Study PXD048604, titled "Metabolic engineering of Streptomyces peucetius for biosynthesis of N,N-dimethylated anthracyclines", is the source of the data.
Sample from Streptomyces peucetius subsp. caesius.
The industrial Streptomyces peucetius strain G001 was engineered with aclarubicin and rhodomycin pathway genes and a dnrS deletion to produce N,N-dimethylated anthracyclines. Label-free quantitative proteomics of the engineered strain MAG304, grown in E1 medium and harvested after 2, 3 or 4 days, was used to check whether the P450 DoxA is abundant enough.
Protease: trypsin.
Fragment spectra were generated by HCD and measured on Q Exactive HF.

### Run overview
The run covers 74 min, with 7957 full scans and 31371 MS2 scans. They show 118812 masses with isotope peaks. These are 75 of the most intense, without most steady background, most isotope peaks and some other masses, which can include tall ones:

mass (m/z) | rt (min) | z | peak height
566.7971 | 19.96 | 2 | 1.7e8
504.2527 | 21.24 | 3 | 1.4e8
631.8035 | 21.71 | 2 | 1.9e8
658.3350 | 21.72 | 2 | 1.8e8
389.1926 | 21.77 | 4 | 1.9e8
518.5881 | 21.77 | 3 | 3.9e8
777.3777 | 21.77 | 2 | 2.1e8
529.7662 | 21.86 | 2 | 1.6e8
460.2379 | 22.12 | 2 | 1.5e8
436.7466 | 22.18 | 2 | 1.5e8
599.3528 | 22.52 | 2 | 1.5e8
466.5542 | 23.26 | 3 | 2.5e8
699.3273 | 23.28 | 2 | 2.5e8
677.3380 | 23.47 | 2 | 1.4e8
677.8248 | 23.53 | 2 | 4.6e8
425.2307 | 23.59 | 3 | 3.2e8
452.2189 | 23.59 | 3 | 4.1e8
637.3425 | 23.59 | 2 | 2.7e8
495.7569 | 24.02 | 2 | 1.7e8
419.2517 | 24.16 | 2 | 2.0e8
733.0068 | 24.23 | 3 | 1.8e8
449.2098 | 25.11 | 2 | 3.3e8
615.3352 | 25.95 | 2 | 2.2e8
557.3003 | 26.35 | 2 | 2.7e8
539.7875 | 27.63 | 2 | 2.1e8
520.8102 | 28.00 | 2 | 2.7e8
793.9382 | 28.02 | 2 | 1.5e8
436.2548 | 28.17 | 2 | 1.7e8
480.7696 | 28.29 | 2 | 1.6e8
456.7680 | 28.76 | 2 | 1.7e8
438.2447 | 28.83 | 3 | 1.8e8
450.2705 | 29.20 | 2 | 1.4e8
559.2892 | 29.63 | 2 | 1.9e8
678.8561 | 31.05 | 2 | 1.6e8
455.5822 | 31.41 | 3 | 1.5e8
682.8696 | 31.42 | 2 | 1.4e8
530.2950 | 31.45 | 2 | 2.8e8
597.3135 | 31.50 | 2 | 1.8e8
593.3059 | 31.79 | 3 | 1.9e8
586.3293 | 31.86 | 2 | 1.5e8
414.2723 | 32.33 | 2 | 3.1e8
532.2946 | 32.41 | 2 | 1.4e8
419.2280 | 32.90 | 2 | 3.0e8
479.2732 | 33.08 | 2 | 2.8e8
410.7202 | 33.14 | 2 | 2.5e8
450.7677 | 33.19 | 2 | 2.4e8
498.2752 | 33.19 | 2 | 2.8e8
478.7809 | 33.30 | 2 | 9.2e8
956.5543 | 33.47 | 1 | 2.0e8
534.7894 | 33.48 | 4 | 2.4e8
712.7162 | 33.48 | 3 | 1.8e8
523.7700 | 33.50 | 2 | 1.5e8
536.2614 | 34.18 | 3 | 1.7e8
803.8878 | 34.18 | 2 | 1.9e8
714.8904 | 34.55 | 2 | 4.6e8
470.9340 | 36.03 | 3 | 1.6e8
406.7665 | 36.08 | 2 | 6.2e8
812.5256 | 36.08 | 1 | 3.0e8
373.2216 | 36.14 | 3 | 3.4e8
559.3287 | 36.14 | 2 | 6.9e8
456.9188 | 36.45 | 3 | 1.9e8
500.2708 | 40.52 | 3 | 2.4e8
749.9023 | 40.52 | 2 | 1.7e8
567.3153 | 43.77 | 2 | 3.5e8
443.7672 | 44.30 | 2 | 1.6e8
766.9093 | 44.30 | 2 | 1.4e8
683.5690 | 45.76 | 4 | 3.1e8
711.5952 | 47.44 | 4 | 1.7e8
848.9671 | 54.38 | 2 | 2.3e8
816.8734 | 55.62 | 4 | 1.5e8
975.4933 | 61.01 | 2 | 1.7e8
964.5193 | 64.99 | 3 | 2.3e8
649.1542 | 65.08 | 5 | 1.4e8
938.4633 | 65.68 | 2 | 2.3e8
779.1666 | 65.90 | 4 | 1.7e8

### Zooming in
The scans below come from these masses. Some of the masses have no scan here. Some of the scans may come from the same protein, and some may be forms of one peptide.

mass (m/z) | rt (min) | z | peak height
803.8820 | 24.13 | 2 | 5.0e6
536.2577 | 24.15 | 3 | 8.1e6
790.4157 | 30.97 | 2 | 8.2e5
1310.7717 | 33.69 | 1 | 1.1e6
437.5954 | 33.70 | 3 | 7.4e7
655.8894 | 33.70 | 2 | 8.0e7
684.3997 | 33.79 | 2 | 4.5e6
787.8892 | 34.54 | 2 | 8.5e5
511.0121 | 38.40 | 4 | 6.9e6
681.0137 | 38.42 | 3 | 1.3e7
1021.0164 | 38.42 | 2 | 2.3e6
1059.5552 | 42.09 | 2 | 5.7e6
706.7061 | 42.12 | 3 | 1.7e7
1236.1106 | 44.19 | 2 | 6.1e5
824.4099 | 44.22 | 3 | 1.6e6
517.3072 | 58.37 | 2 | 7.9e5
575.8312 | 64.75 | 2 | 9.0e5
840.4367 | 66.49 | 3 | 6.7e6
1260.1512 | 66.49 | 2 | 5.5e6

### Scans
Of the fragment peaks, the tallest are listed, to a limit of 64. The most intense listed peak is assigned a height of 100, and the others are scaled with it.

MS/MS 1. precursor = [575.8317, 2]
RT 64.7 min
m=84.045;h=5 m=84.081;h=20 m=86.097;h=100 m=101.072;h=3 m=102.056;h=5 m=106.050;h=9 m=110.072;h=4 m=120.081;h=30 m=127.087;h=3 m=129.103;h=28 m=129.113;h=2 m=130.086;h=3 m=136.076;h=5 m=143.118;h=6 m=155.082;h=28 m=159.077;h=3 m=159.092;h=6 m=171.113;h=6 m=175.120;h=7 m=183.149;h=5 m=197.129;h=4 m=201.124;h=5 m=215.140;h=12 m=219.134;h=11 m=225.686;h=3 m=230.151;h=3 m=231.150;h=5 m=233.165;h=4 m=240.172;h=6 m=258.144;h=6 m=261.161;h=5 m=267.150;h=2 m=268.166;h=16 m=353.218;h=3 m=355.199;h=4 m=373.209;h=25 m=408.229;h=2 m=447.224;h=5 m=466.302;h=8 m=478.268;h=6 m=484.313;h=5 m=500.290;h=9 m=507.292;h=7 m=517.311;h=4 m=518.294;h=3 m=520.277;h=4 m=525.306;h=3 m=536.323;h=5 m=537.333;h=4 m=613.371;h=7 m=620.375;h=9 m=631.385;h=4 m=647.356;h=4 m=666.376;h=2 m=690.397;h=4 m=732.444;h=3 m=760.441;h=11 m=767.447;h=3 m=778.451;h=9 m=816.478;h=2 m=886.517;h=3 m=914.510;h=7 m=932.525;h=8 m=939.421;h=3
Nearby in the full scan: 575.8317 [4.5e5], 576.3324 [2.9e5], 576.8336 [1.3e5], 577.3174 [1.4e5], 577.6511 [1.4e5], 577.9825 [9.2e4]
Sequences that fit:
* ELKIFFPGLS [99%]
Source protein: Nucleoside diphosphate kinase (ndk, A0ABY6I815)
Assigned peaks:
imm(L/I) 86.10
imm(F) 120.08
internal PG 155.08
y4 373.21
imm(K-NH3) 84.08
internal PGL 268.17
a2 215.14
y2 219.13
b6-H2O 760.44
y1 106.05
b6 778.45
b4-H2O 466.30
b8 932.53
b8-H2O 914.51
b5-H2O 613.37
internal GL-CO 143.12
internal GL 171.11
y3-H2O 258.14
b4 484.31
internal KIFF 536.32
internal IF 261.16
y2-H2O 201.12
imm(E-H2O) 84.05
a1 102.06
y5 520.28
b5 631.39
internal IF-CO 233.17
y4-H2O 355.20
b3-H2O 353.22
internal PG-CO 127.09
internal IFF 408.23

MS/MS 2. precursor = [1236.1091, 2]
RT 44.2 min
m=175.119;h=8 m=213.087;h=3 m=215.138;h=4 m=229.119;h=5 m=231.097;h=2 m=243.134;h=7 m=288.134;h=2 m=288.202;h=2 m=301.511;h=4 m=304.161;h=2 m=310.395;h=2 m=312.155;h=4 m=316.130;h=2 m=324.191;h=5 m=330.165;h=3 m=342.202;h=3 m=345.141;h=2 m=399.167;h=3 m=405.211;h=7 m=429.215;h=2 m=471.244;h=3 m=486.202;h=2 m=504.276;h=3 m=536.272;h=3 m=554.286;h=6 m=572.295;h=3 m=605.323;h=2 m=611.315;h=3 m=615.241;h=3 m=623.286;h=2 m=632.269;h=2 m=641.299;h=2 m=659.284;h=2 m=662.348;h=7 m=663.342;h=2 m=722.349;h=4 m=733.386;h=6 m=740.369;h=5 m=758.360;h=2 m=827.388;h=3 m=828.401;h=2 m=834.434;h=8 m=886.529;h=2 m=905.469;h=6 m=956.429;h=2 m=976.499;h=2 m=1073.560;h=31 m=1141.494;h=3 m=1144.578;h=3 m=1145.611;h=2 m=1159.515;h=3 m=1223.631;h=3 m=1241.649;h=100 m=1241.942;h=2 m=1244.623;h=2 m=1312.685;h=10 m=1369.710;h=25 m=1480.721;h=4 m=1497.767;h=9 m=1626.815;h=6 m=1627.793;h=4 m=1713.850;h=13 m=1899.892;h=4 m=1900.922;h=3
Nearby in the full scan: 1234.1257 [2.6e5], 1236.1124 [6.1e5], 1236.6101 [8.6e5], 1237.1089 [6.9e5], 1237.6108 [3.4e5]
Sequences that fit:
* ELVETWSEQGAPAPAATAGTVTER [99%]
Assigned peaks:
y13 1241.65
y11 1073.56
y15 1369.71
y18 1713.85
y14 1312.69
y16 1497.77
y8 834.43
y1 175.12
y6 662.35
b2 243.13
y3 405.21
y7 733.39
b5-H2O 554.29
y17 1626.82
y9 905.47
b6-H2O 740.37
internal VE 229.12
b3-H2O 324.19
y19 1899.89
a2 215.14
internal VET-H2O 312.16
y16-NH3 1480.72
y13-H2O 1223.63
internal VET 330.17
y4 504.28
b3 342.20
b4 471.24
y12 1144.58
internal ET-H2O 213.09
b10 1159.52
b7-H2O 827.39
b5 572.30
internal TW 288.13
y2 304.16
b8-H2O 956.43
internal ET 231.10
b6 758.36
internal SEQ 345.14
y10 976.50
y5 605.32

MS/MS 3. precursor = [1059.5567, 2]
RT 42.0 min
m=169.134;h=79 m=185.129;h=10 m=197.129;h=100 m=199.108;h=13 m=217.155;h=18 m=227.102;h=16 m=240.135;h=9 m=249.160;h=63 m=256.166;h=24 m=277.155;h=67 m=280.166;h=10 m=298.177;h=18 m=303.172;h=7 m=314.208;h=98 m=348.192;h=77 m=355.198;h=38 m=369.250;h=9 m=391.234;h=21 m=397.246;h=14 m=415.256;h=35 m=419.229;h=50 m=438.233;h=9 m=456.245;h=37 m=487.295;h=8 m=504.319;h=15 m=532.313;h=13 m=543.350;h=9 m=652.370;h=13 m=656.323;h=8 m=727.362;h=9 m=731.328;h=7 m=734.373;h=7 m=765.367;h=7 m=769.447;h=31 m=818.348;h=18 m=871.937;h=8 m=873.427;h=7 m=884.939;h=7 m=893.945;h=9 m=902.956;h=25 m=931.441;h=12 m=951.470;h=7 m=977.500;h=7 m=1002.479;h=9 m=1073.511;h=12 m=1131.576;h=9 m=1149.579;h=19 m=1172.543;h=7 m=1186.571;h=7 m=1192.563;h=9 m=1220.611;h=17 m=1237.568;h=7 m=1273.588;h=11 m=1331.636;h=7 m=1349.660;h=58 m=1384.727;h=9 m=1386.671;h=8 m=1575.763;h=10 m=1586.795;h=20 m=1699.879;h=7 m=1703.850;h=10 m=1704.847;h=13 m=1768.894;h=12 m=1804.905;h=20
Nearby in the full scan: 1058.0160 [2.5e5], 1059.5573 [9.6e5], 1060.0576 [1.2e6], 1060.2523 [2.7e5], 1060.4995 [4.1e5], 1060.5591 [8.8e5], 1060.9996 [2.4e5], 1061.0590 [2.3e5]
Sequences that fit:
* YLAALSDSEKAAEPEKTPVV [99%]
Assigned peaks:
internal PV 197.13
y3 314.21
internal PV-CO 169.13
b3 348.19
b2 277.16
a2 249.16
b13 1349.66
b4 419.23
internal PEK 355.20
internal PEKT 456.25
y4 415.26
y7 769.45
b17++ 902.96
internal LAA 256.17
a4 391.23
y15 1586.80
b17 1804.91
b11 1149.58
y2 217.16
internal TPV 298.18
b12 1220.61
internal EP 227.10
a5 504.32
y4-H2O 397.25
b16 isotope 1704.85
internal TP 199.11
internal PEKTPV 652.37
b5 532.31
b16 1703.85
b15 1575.76
internal LA 185.13
internal TPV-H2O 280.17
b17-H2O++ 893.95
y5 543.35
b11-H2O 1131.58
internal LAAL 369.25
y13 1384.73
y16 1699.88
b7 734.37
b18++ 951.47
b13-H2O 1331.64

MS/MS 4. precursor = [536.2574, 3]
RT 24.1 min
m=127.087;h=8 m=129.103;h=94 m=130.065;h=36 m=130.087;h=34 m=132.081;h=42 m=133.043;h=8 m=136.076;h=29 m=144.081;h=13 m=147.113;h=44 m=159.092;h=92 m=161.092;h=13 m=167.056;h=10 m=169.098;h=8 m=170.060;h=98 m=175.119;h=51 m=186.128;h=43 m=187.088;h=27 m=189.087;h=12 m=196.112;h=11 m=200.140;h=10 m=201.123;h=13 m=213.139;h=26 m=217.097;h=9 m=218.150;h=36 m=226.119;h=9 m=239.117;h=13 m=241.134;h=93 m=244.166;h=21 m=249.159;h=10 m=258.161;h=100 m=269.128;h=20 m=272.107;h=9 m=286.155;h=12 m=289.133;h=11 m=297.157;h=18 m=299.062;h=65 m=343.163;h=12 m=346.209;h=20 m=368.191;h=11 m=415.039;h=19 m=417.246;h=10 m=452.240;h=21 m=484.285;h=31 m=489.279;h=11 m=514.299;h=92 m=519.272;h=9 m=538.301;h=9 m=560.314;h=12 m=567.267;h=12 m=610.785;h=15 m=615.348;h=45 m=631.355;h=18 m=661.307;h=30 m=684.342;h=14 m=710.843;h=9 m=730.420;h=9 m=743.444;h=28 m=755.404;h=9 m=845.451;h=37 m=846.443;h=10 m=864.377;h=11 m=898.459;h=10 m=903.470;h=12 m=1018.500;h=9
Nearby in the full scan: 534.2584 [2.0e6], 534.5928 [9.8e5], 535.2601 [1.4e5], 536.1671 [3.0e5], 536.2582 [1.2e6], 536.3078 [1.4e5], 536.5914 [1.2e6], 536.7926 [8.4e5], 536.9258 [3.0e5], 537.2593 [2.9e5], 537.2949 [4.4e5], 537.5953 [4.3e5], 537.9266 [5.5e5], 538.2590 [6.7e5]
Sequences that fit:
* WVTSDDC(+57.02)KTPAGAAK [99%]
Assigned peaks:
a2 258.16
y1-H2O 129.10
y6 514.30
imm(W) 159.09
y7 615.35
y1 147.11
y2 218.15
y1-NH3 130.09
y13++ 661.31
y8 743.44
y9++ 452.24
y4 346.21
internal PAGA 297.16
y12++ 610.79
y2-NH3 201.12
b2 286.16
y11++ 567.27
y9 903.47
internal PAGAA 368.19
y5 417.25
y2-H2O 200.14
y14++ 710.84
internal PAG 226.12
y10 1018.50
imm(C(cam)) 133.04

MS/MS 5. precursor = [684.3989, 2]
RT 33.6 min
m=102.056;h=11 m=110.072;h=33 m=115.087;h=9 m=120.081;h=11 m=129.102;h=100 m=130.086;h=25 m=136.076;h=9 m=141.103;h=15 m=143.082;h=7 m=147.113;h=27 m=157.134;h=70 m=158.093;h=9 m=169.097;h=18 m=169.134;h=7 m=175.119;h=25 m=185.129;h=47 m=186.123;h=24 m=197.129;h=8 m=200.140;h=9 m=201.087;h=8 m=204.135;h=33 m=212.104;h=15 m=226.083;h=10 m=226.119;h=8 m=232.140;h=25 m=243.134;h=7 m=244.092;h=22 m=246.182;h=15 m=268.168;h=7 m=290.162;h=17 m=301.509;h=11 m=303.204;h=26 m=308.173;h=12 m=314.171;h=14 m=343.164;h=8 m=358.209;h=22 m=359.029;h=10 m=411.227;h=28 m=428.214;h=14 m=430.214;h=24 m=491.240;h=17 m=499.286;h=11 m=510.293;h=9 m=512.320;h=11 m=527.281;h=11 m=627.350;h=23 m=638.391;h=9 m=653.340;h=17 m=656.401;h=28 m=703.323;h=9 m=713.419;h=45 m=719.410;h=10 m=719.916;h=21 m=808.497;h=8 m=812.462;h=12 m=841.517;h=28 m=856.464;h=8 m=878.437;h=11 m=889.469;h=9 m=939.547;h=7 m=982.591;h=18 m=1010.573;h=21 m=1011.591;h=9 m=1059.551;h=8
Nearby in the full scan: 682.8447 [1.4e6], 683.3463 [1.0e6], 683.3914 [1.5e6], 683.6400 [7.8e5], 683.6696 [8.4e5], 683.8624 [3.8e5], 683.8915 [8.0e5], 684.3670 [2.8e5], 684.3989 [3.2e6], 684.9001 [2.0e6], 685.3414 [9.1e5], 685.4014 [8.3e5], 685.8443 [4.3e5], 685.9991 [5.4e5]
Sequences that fit:
* ALENVK(+57.02)PALEVK [55%]
* ALENVKPALE(+57.02)VK [15%]
Assigned peaks, assuming the first:
y1-H2O 129.10
a2 157.13
b2 185.13
internal PALE 411.23
y6 656.40
y7 841.52
y1 147.11
y1-NH3 130.09
y2 246.18
b3 314.17
b4 428.21
a5 499.29
imm(E) 102.06
b5 527.28
y6-H2O 638.39
internal PALEV 510.29
internal ENV 343.16

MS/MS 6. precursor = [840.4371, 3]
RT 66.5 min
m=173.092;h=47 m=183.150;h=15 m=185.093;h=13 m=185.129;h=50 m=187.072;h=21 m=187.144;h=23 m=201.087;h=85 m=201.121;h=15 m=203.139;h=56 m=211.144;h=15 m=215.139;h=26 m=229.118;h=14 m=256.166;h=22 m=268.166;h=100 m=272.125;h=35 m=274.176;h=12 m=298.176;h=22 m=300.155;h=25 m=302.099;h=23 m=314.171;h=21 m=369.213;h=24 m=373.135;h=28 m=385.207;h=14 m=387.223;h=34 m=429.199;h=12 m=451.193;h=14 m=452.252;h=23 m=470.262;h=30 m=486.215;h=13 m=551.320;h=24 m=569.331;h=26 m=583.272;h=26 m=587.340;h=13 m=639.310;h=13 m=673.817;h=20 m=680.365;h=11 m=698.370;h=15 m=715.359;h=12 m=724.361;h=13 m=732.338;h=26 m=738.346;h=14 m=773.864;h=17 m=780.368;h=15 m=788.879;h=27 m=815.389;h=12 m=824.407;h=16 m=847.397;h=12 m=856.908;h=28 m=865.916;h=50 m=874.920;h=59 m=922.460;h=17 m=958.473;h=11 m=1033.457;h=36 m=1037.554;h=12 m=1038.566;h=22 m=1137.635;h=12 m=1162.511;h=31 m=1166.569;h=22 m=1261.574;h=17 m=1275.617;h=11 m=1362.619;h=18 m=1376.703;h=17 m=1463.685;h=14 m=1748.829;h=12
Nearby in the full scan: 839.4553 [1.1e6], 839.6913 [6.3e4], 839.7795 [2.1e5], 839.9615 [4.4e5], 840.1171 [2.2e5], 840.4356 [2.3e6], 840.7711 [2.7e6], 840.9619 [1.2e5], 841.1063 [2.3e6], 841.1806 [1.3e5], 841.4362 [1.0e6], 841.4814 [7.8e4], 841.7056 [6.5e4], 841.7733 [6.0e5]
Sequences that fit:
* ATLTTVEPHSEPIADADLAEALAAL [90%]
Assigned peaks:
b3-H2O 268.17
b17++ 874.92
y2 203.14
y2-H2O 185.13
b17-H2O++ 865.92
b2 173.09
internal AEA 272.13
b4 387.22
b5-H2O 470.26
internal ADAD 373.14
b6-H2O 569.33
internal PIADAD 583.27
internal IAD 300.16
b4-H2O 369.21
internal DAD 302.10
y3-H2O 256.17
b11 1166.57
internal LAE 314.17
b18-H2O++ 922.46
b13 1376.70
b7-H2O 698.37
internal EPHS 451.19
internal LAEA 385.21
b6 587.34
b17 1748.83
y3 274.18
internal DLAE 429.20

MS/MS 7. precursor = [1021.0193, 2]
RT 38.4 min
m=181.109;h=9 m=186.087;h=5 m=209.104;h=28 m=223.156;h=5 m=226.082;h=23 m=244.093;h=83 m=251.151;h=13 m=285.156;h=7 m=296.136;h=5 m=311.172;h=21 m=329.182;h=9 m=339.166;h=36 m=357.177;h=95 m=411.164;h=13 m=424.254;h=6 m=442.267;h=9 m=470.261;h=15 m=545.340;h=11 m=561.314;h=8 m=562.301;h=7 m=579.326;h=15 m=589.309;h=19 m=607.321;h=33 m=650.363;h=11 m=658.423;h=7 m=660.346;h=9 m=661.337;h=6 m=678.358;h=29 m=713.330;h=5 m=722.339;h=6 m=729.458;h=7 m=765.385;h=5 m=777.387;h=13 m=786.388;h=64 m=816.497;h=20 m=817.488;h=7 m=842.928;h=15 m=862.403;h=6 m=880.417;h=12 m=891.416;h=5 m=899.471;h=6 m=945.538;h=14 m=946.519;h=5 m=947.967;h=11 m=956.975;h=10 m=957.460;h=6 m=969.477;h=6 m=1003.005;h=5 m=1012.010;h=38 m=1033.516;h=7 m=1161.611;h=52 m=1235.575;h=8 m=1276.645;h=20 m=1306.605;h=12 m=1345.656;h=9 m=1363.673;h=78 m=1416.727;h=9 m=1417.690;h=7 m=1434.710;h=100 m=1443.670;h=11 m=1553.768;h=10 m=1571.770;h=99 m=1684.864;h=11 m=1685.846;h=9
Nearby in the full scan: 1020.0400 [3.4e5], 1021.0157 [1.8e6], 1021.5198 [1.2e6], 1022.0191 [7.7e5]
Sequences that fit:
* ENLIHASDSEESAIRELK [99%]
Source protein: Nucleoside diphosphate kinase (ndk, A0ABY6I815)
Assigned peaks:
y13 1434.71
y14 1571.77
b3 357.18
b2 244.09
y12 1363.67
y14++ 786.39
y10 1161.61
precursor-H2O++ 1012.01
b3-H2O 339.17
b5 607.32
b6 678.36
internal HA 209.10
b2-H2O 226.08
y11 1276.65
y7 816.50
b5-H2O 589.31
a5 579.33
b4 470.26
y15++ 842.93
y8 945.54
internal HASD 411.16
y14-H2O++ 777.39
internal IH 251.15
b8 880.42
b17++ 947.97
y4 545.34
y15 1684.86
a6 650.36
y14-H2O 1553.77
a4 442.27
a3 329.18
b6-H2O 660.35
y12-H2O 1345.66
internal HA-CO 181.11
y13-NH3 1417.69
y5 658.42
y6 729.46
b8-H2O 862.40
b6-NH3 661.34
y16++ 899.47
b16++ 891.42
internal IH-CO 223.16
internal HAS 296.14
b7 765.39

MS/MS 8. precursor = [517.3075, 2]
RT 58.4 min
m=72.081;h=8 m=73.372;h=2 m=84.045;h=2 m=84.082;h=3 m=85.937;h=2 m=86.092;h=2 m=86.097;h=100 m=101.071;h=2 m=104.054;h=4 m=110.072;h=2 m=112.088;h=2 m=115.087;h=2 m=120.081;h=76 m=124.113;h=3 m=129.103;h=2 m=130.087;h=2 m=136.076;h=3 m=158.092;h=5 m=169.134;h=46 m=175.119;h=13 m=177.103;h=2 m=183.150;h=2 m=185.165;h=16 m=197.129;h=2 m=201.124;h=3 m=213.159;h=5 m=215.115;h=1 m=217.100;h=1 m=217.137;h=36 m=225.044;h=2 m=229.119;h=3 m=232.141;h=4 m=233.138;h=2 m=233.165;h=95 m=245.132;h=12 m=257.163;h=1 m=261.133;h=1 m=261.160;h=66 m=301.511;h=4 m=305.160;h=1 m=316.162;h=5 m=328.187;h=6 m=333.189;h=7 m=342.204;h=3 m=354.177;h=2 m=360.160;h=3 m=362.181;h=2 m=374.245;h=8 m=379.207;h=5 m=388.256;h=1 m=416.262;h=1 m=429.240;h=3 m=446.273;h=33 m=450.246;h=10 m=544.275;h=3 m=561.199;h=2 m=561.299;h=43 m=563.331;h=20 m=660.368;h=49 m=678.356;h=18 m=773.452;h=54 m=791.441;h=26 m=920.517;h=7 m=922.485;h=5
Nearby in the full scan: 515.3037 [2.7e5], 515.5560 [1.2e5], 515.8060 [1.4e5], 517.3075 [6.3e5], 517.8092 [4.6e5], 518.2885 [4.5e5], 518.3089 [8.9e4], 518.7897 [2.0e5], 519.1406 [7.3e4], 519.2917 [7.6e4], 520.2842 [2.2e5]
Sequences that fit:
* LFLVDLTGR [99%]
Assigned peaks:
imm(L/I) 86.10
a2 233.17
imm(F) 120.08
b2 261.16
y7 773.45
y6 660.37
y5 561.30
y4 446.27
internal LV-CO 185.17
y1 175.12
b3 374.25
imm(V) 72.08
y8 920.52
y3 333.19
internal LVD 328.19
y1-NH3 158.09
internal LV 213.16
y3-NH3 316.16
y2 232.14
internal DL 229.12
internal DL-CO 201.12
y5-NH3 544.28
imm(R-NH3) 112.09
y2-NH3 215.12
Probably co-isolated: LMLDIAGFR/2 at m/z 518.29, with b2 245.13, y3 379.21, y4 450.25, y5 563.33, y6 678.36, y7 791.44, y8 922.49

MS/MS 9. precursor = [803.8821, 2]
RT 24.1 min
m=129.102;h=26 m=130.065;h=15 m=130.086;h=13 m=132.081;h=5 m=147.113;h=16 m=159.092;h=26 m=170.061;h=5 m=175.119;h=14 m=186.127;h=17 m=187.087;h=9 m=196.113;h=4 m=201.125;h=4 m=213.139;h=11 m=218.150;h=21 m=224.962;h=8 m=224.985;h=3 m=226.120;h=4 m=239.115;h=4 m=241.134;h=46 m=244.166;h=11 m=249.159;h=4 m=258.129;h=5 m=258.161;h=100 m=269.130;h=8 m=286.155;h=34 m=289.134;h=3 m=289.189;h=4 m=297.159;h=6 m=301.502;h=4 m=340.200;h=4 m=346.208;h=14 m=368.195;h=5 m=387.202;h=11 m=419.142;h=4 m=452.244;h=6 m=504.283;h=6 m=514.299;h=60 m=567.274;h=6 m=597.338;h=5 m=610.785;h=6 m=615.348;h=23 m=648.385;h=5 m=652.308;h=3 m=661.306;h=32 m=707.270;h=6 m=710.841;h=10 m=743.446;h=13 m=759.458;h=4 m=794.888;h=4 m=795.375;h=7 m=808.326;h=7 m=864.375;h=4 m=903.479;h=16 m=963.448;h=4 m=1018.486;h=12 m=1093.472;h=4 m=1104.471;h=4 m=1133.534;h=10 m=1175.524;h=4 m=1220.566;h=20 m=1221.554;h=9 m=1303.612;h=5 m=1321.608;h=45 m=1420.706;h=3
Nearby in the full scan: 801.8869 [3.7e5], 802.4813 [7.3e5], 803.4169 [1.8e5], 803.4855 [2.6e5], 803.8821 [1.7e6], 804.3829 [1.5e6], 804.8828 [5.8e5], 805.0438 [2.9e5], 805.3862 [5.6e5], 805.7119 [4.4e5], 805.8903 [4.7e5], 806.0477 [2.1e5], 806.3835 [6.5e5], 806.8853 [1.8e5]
The same neutral mass as scan 4, in a different charge state and at about the same time. The peaks in common include scan 4's y8, y9, y9++, y10, y11++, y12++, y13++ and y14++.
Sequences that fit:
* WVTSDDC(+57.02)KTPAGAAK [99%]
Assigned peaks:
a2 258.16
y6 514.30
y13 1321.61
b2 286.16
y13++ 661.31
y1-H2O 129.10
imm(W) 159.09
y7 615.35
y2 218.15
y12 1220.57
y9 903.48
y1 147.11
y4 346.21
y1-NH3 130.09
y8 743.45
y10 1018.49
b3 387.20
y11 1133.53
y14++ 710.84
precursor-NH3++ 795.38
y9++ 452.24
internal PAGA 297.16
y12++ 610.79
y11++ 567.27
internal PAGAA 368.20
y13-H2O 1303.61
y7-H2O 597.34
precursor-H2O++ 794.89
internal TSDD 419.14
internal PAG 226.12
b9 1093.47
y2-NH3 201.13
y3 289.19
y13-H2O++ 652.31
internal C(+57.02)K 289.13

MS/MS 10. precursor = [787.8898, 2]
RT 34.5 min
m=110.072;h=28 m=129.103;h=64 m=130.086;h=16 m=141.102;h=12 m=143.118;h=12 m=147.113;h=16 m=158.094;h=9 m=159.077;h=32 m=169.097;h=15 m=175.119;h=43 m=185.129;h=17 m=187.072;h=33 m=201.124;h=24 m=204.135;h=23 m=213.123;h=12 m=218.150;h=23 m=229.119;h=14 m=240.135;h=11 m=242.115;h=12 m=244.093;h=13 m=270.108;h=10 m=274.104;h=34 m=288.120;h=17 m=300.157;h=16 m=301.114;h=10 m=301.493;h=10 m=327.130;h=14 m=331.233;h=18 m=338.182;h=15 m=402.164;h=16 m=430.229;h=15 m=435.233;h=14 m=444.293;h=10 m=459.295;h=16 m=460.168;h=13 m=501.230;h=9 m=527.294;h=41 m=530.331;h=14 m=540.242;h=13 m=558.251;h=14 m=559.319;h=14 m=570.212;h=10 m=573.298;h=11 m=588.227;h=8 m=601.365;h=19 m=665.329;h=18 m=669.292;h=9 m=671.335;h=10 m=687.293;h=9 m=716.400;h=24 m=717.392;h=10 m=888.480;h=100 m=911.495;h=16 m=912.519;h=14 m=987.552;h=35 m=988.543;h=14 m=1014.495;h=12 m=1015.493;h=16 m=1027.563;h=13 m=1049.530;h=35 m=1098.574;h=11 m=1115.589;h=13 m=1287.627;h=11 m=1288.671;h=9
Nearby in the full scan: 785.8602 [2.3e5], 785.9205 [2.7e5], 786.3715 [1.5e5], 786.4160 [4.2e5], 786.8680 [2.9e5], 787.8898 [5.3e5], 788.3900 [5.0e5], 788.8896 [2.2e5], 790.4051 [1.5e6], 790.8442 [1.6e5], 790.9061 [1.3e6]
Sequences that fit:
* DATGDQVTADAAGAIAK [99%]
Assigned peaks:
y10 888.48
y1-H2O 129.10
y11 987.55
internal TGD 274.10
b2 187.07
a2 159.08
y8 716.40
y2-NH3 201.12
y2 218.15
y7 601.37
y3 331.23
b3 288.12
internal AI 185.13
y1 147.11
y5 459.30
internal TGDQ 402.16
y1-NH3 130.09
b4-H2O 327.13
y6 530.33
internal DQ 244.09
b5 460.17
y12-NH3 1098.57
internal GDQ 301.11
b3-H2O 270.11
b6-H2O 570.21
b7 687.29
b7-H2O 669.29
b6 588.23

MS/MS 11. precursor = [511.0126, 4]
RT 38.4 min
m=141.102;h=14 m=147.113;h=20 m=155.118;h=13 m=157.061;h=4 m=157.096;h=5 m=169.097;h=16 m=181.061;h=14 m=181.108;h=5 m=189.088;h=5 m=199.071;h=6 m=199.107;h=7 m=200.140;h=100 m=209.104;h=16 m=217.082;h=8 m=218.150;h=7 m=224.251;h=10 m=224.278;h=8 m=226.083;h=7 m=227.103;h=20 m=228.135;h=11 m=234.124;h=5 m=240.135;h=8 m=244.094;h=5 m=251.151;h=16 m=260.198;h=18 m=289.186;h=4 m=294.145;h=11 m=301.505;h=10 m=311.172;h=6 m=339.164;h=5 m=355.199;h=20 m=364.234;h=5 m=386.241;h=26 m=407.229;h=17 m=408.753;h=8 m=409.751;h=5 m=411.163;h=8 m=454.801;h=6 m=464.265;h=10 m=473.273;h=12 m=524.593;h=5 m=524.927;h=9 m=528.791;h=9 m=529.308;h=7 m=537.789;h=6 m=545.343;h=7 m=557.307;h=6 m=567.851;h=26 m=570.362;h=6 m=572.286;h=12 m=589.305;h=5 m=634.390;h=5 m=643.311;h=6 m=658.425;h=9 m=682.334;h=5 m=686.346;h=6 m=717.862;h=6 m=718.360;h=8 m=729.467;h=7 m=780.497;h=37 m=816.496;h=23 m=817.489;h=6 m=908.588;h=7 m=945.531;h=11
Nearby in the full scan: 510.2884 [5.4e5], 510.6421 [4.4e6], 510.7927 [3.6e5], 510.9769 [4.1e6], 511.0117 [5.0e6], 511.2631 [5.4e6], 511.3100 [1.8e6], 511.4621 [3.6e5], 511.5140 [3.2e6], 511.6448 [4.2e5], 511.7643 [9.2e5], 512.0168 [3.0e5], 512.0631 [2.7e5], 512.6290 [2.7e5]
The same neutral mass as scan 7, at another charge and at about the same time. Shared peaks include scan 7's b2, y4, y5, y6, y7 and y8.
Sequences that fit:
* ENLIHASDSEESAIRELK [99%]
Source protein: Nucleoside diphosphate kinase (ndk, A0ABY6I815)
Assigned peaks:
y7 816.50
y1 147.11
y2 260.20
y8++ 473.27
y8 945.53
y8-H2O++ 464.27
y14+++ isotope 524.93
y5 658.43
y9-H2O++ 528.79
y7++ 408.75
internal HASD 411.16
y13++ isotope 718.36
y6 729.47
y4 545.34
b2-H2O 226.08
y13++ 717.86
y9++ 537.79
y12++ 682.33
y14+++ 524.59
b3-H2O 339.16
b5-H2O 589.31
b2 244.09
internal LIH 364.23

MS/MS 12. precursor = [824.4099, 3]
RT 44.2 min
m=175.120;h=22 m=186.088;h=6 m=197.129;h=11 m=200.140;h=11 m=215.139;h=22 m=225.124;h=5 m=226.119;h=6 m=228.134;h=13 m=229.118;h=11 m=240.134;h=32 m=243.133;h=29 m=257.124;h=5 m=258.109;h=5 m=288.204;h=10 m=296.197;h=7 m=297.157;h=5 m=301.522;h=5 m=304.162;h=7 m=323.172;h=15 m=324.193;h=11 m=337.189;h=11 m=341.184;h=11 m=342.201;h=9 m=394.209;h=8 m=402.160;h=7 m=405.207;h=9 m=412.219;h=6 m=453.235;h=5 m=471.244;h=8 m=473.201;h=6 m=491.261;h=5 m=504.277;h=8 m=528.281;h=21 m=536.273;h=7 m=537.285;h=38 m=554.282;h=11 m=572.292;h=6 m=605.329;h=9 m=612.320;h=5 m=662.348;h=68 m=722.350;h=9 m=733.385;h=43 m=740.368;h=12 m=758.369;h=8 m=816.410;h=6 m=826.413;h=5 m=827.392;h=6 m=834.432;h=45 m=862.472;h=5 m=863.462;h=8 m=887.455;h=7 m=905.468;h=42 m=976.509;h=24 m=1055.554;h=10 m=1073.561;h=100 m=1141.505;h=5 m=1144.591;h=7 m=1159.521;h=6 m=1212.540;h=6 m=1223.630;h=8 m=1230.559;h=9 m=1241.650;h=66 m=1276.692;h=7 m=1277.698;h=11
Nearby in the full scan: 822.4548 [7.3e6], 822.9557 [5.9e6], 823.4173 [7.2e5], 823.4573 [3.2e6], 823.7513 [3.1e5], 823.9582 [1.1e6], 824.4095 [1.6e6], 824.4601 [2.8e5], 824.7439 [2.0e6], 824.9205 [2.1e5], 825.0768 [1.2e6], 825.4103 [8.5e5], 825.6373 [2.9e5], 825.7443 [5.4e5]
Same neutral mass as scan 2, at another charge and at about the same time. The peaks in common include that scan's y6, y7, y8, y9, y10, y11, y12 and y13.
Sequences that fit:
* ELVETWSEQGAPAPAATAGTVTER [99%]
Assigned peaks:
y11 1073.56
y6 662.35
y13 1241.65
y8 834.43
y7 733.39
y9 905.47
y11++ 537.29
internal APA 240.13
b2 243.13
y10 976.51
y1 175.12
a2 215.14
y11-H2O++ 528.28
b6-H2O 740.37
internal APAP 337.19
internal VE 229.12
b5-H2O 554.28
internal PAAT 341.18
b3-H2O 324.19
y11-H2O 1055.55
y5 605.33
y3 405.21
b3 342.20
b11 1230.56
y13-H2O 1223.63
y4 504.28
b4 471.24
b6 758.37
y9-H2O 887.46
y12 1144.59
y2 304.16
internal SEQG 402.16
y8-H2O 816.41
b5 572.29
internal GAP 226.12
b11-H2O 1212.54
internal PAATA 412.22
b7-H2O 827.39
b10 1159.52
internal QG 186.09
b10-H2O 1141.51
internal QGA 257.12
internal EQ 258.11
y13-H2O++ 612.32
y9++ 453.24
internal GAPA 297.16
b2-H2O 225.12

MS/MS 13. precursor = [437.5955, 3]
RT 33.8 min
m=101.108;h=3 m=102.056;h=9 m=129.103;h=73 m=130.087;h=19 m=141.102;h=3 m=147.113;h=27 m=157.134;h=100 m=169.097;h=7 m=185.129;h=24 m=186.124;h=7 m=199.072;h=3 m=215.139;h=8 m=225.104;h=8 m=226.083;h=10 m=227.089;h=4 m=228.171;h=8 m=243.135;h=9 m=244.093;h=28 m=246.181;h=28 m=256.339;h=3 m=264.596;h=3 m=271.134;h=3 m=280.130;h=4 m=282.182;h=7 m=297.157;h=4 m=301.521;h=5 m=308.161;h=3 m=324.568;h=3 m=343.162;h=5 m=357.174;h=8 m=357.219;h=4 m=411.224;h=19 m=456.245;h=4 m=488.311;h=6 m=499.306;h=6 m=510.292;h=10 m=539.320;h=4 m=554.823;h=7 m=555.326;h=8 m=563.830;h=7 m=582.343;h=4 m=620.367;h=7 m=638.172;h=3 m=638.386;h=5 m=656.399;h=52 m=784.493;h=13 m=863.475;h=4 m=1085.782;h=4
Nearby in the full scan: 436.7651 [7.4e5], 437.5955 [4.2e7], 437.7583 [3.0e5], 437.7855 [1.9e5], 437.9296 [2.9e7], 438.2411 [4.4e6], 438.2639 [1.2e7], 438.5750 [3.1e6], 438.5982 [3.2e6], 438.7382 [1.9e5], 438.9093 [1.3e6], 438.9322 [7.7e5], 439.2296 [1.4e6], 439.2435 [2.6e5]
Sequences that fit:
* ALENVKPALEVK [99%]
Assigned peaks:
a2 157.13
y1-H2O 129.10
y6 656.40
internal EN 244.09
y2 246.18
y1 147.11
b2 185.13
y1-NH3 130.09
internal PALE 411.22
y7 784.49
internal EN-H2O 226.08
internal PALEV 510.29
internal LE 243.14
imm(E) 102.06
y10-H2O++ isotope 555.33
internal LE-CO 215.14
y2-H2O 228.17
internal LEN 357.17
y10++ 563.83
y10-H2O++ 554.82
internal PAL 282.18
internal PA 169.10
y11++ 620.37
y9++ 499.31
y4 488.31
y6-H2O 638.39
internal ENV 343.16
y3-H2O 357.22
internal LENV 456.25
internal PA-CO 141.10
imm(K) 101.11

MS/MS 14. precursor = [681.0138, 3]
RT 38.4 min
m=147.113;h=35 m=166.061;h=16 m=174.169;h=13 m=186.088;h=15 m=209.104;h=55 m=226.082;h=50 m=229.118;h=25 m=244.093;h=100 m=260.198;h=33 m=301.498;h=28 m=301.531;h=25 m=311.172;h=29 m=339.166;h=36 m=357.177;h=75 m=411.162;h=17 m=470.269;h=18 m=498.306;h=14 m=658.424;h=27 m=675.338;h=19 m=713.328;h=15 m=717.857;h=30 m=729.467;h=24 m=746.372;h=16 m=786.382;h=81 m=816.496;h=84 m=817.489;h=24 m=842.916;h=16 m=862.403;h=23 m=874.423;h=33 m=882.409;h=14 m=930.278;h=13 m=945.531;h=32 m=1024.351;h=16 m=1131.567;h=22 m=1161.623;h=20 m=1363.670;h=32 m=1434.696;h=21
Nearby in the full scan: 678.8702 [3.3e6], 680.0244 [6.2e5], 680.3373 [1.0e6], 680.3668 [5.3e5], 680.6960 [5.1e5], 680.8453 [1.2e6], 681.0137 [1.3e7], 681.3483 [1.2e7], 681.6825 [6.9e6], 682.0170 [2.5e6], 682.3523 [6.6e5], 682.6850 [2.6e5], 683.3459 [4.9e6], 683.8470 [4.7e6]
The same neutral mass as scan 11, at another charge and at about the same time. Recurring here: that scan's b2, y1, y2, y5, y6, y7, y8 and y13++.
Sequences that fit:
* ENLIHASDSEESAIRELK [99%]
Source protein: Nucleoside diphosphate kinase (ndk, A0ABY6I815)
Assigned peaks:
b2 244.09
y7 816.50
y14++ 786.38
b3 357.18
internal HA 209.10
b2-H2O 226.08
b3-H2O 339.17
y1 147.11
y2 260.20
y12 1363.67
y8 945.53
y13++ 717.86
y5 658.42
y6 729.47
b8-H2O 862.40
y13 1434.70
y10 1161.62
precursor-NH3+++ 675.34
b4 470.27
internal HASD 411.16
y15++ 842.92
b16-H2O++ 882.41

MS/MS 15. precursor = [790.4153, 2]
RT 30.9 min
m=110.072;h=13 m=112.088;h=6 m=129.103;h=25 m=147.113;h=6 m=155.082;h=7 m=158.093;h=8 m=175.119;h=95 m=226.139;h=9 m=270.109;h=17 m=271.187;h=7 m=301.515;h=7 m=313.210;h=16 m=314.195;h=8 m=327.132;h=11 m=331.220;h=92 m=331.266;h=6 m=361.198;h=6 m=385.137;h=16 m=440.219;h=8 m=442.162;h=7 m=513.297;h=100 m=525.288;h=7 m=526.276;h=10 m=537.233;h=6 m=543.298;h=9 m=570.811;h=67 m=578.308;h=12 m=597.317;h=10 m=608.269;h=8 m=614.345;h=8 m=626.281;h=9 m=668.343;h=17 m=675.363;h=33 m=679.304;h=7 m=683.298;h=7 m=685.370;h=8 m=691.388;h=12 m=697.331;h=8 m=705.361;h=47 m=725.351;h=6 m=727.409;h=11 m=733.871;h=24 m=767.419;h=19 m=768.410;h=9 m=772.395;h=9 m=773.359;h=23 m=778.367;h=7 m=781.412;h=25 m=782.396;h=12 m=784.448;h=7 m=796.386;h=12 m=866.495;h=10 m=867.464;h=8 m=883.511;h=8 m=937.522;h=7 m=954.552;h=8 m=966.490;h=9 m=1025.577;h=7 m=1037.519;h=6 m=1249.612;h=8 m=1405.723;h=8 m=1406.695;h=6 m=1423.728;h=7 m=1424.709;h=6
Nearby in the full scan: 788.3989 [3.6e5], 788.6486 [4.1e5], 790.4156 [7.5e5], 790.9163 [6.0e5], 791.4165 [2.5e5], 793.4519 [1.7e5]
Sequences that fit:
* LGPGDDAAVVAAPDRR [99%]
Source protein: Thiamine-monophosphate kinase (thiL, A0ABY6ICA4)
Assigned peaks:
y10++ 513.30
y1 175.12
y2 331.22
y11++ 570.81
y14++ 705.36
precursor-H2O++ 781.41
y15++ 733.87
y7-NH3 767.42
internal PGD 270.11
y6-NH3 668.34
internal PGDD 385.14
y2-H2O 313.21
b9 796.39
internal GPGD 327.13
y5-NH3 597.32
y4-NH3 526.28
y8-NH3 866.50
b11 966.49
y4 543.30
b7 626.28
y8 883.51
y9 954.55
y1-NH3 158.09
b15 1405.72
y5 614.35
b7-H2O 608.27
y6 685.37
b5 440.22
y2-NH3 314.20
b14 1249.61
internal GP 155.08
y10 1025.58
b9-H2O 778.37
y4-H2O 525.29
y9-NH3 937.52
b8-H2O 679.30
y7 784.45
imm(R-NH3) 112.09
b12 1037.52
y15-NH3++ 725.35
b6-H2O 537.23

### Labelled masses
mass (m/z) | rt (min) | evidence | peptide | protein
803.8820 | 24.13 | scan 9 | WVTSDDC(+57.02)KTPAGAAK | -
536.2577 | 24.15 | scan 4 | WVTSDDC(+57.02)KTPAGAAK | -
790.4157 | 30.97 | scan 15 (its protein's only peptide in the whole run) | LGPGDDAAVVAAPDRR | thiL (rests on one peptide)
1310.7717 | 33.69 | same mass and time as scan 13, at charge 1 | ALENVKPALEVK | -
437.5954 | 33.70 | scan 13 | ALENVKPALEVK | -
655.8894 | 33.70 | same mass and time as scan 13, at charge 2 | ALENVKPALEVK | -
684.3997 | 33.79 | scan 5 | ALENVK(+57.02)PALEVK (uncertain) | -
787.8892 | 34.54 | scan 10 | DATGDQVTADAAGAIAK | -
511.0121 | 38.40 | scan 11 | ENLIHASDSEESAIRELK | ndk
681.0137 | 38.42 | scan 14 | ENLIHASDSEESAIRELK | ndk
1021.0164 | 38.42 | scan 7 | ENLIHASDSEESAIRELK | ndk
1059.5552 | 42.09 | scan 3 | YLAALSDSEKAAEPEKTPVV | -
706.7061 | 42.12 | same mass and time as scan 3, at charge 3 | YLAALSDSEKAAEPEKTPVV | -
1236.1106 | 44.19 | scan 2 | ELVETWSEQGAPAPAATAGTVTER | -
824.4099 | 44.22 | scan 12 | ELVETWSEQGAPAPAATAGTVTER | -
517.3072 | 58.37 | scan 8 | LFLVDLTGR | -
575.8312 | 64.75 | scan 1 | ELKIFFPGLS | ndk
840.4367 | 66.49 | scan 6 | ATLTTVEPHSEPIADADLAEALAAL | -
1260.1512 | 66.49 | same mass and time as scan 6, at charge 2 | ATLTTVEPHSEPIADADLAEALAAL | -

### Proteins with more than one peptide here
- Scans 1, 7, 11 and 14: 2 peptides of Nucleoside diphosphate kinase (ndk, A0ABY6I815). These scans cover residues 113-137 of its 137 residues.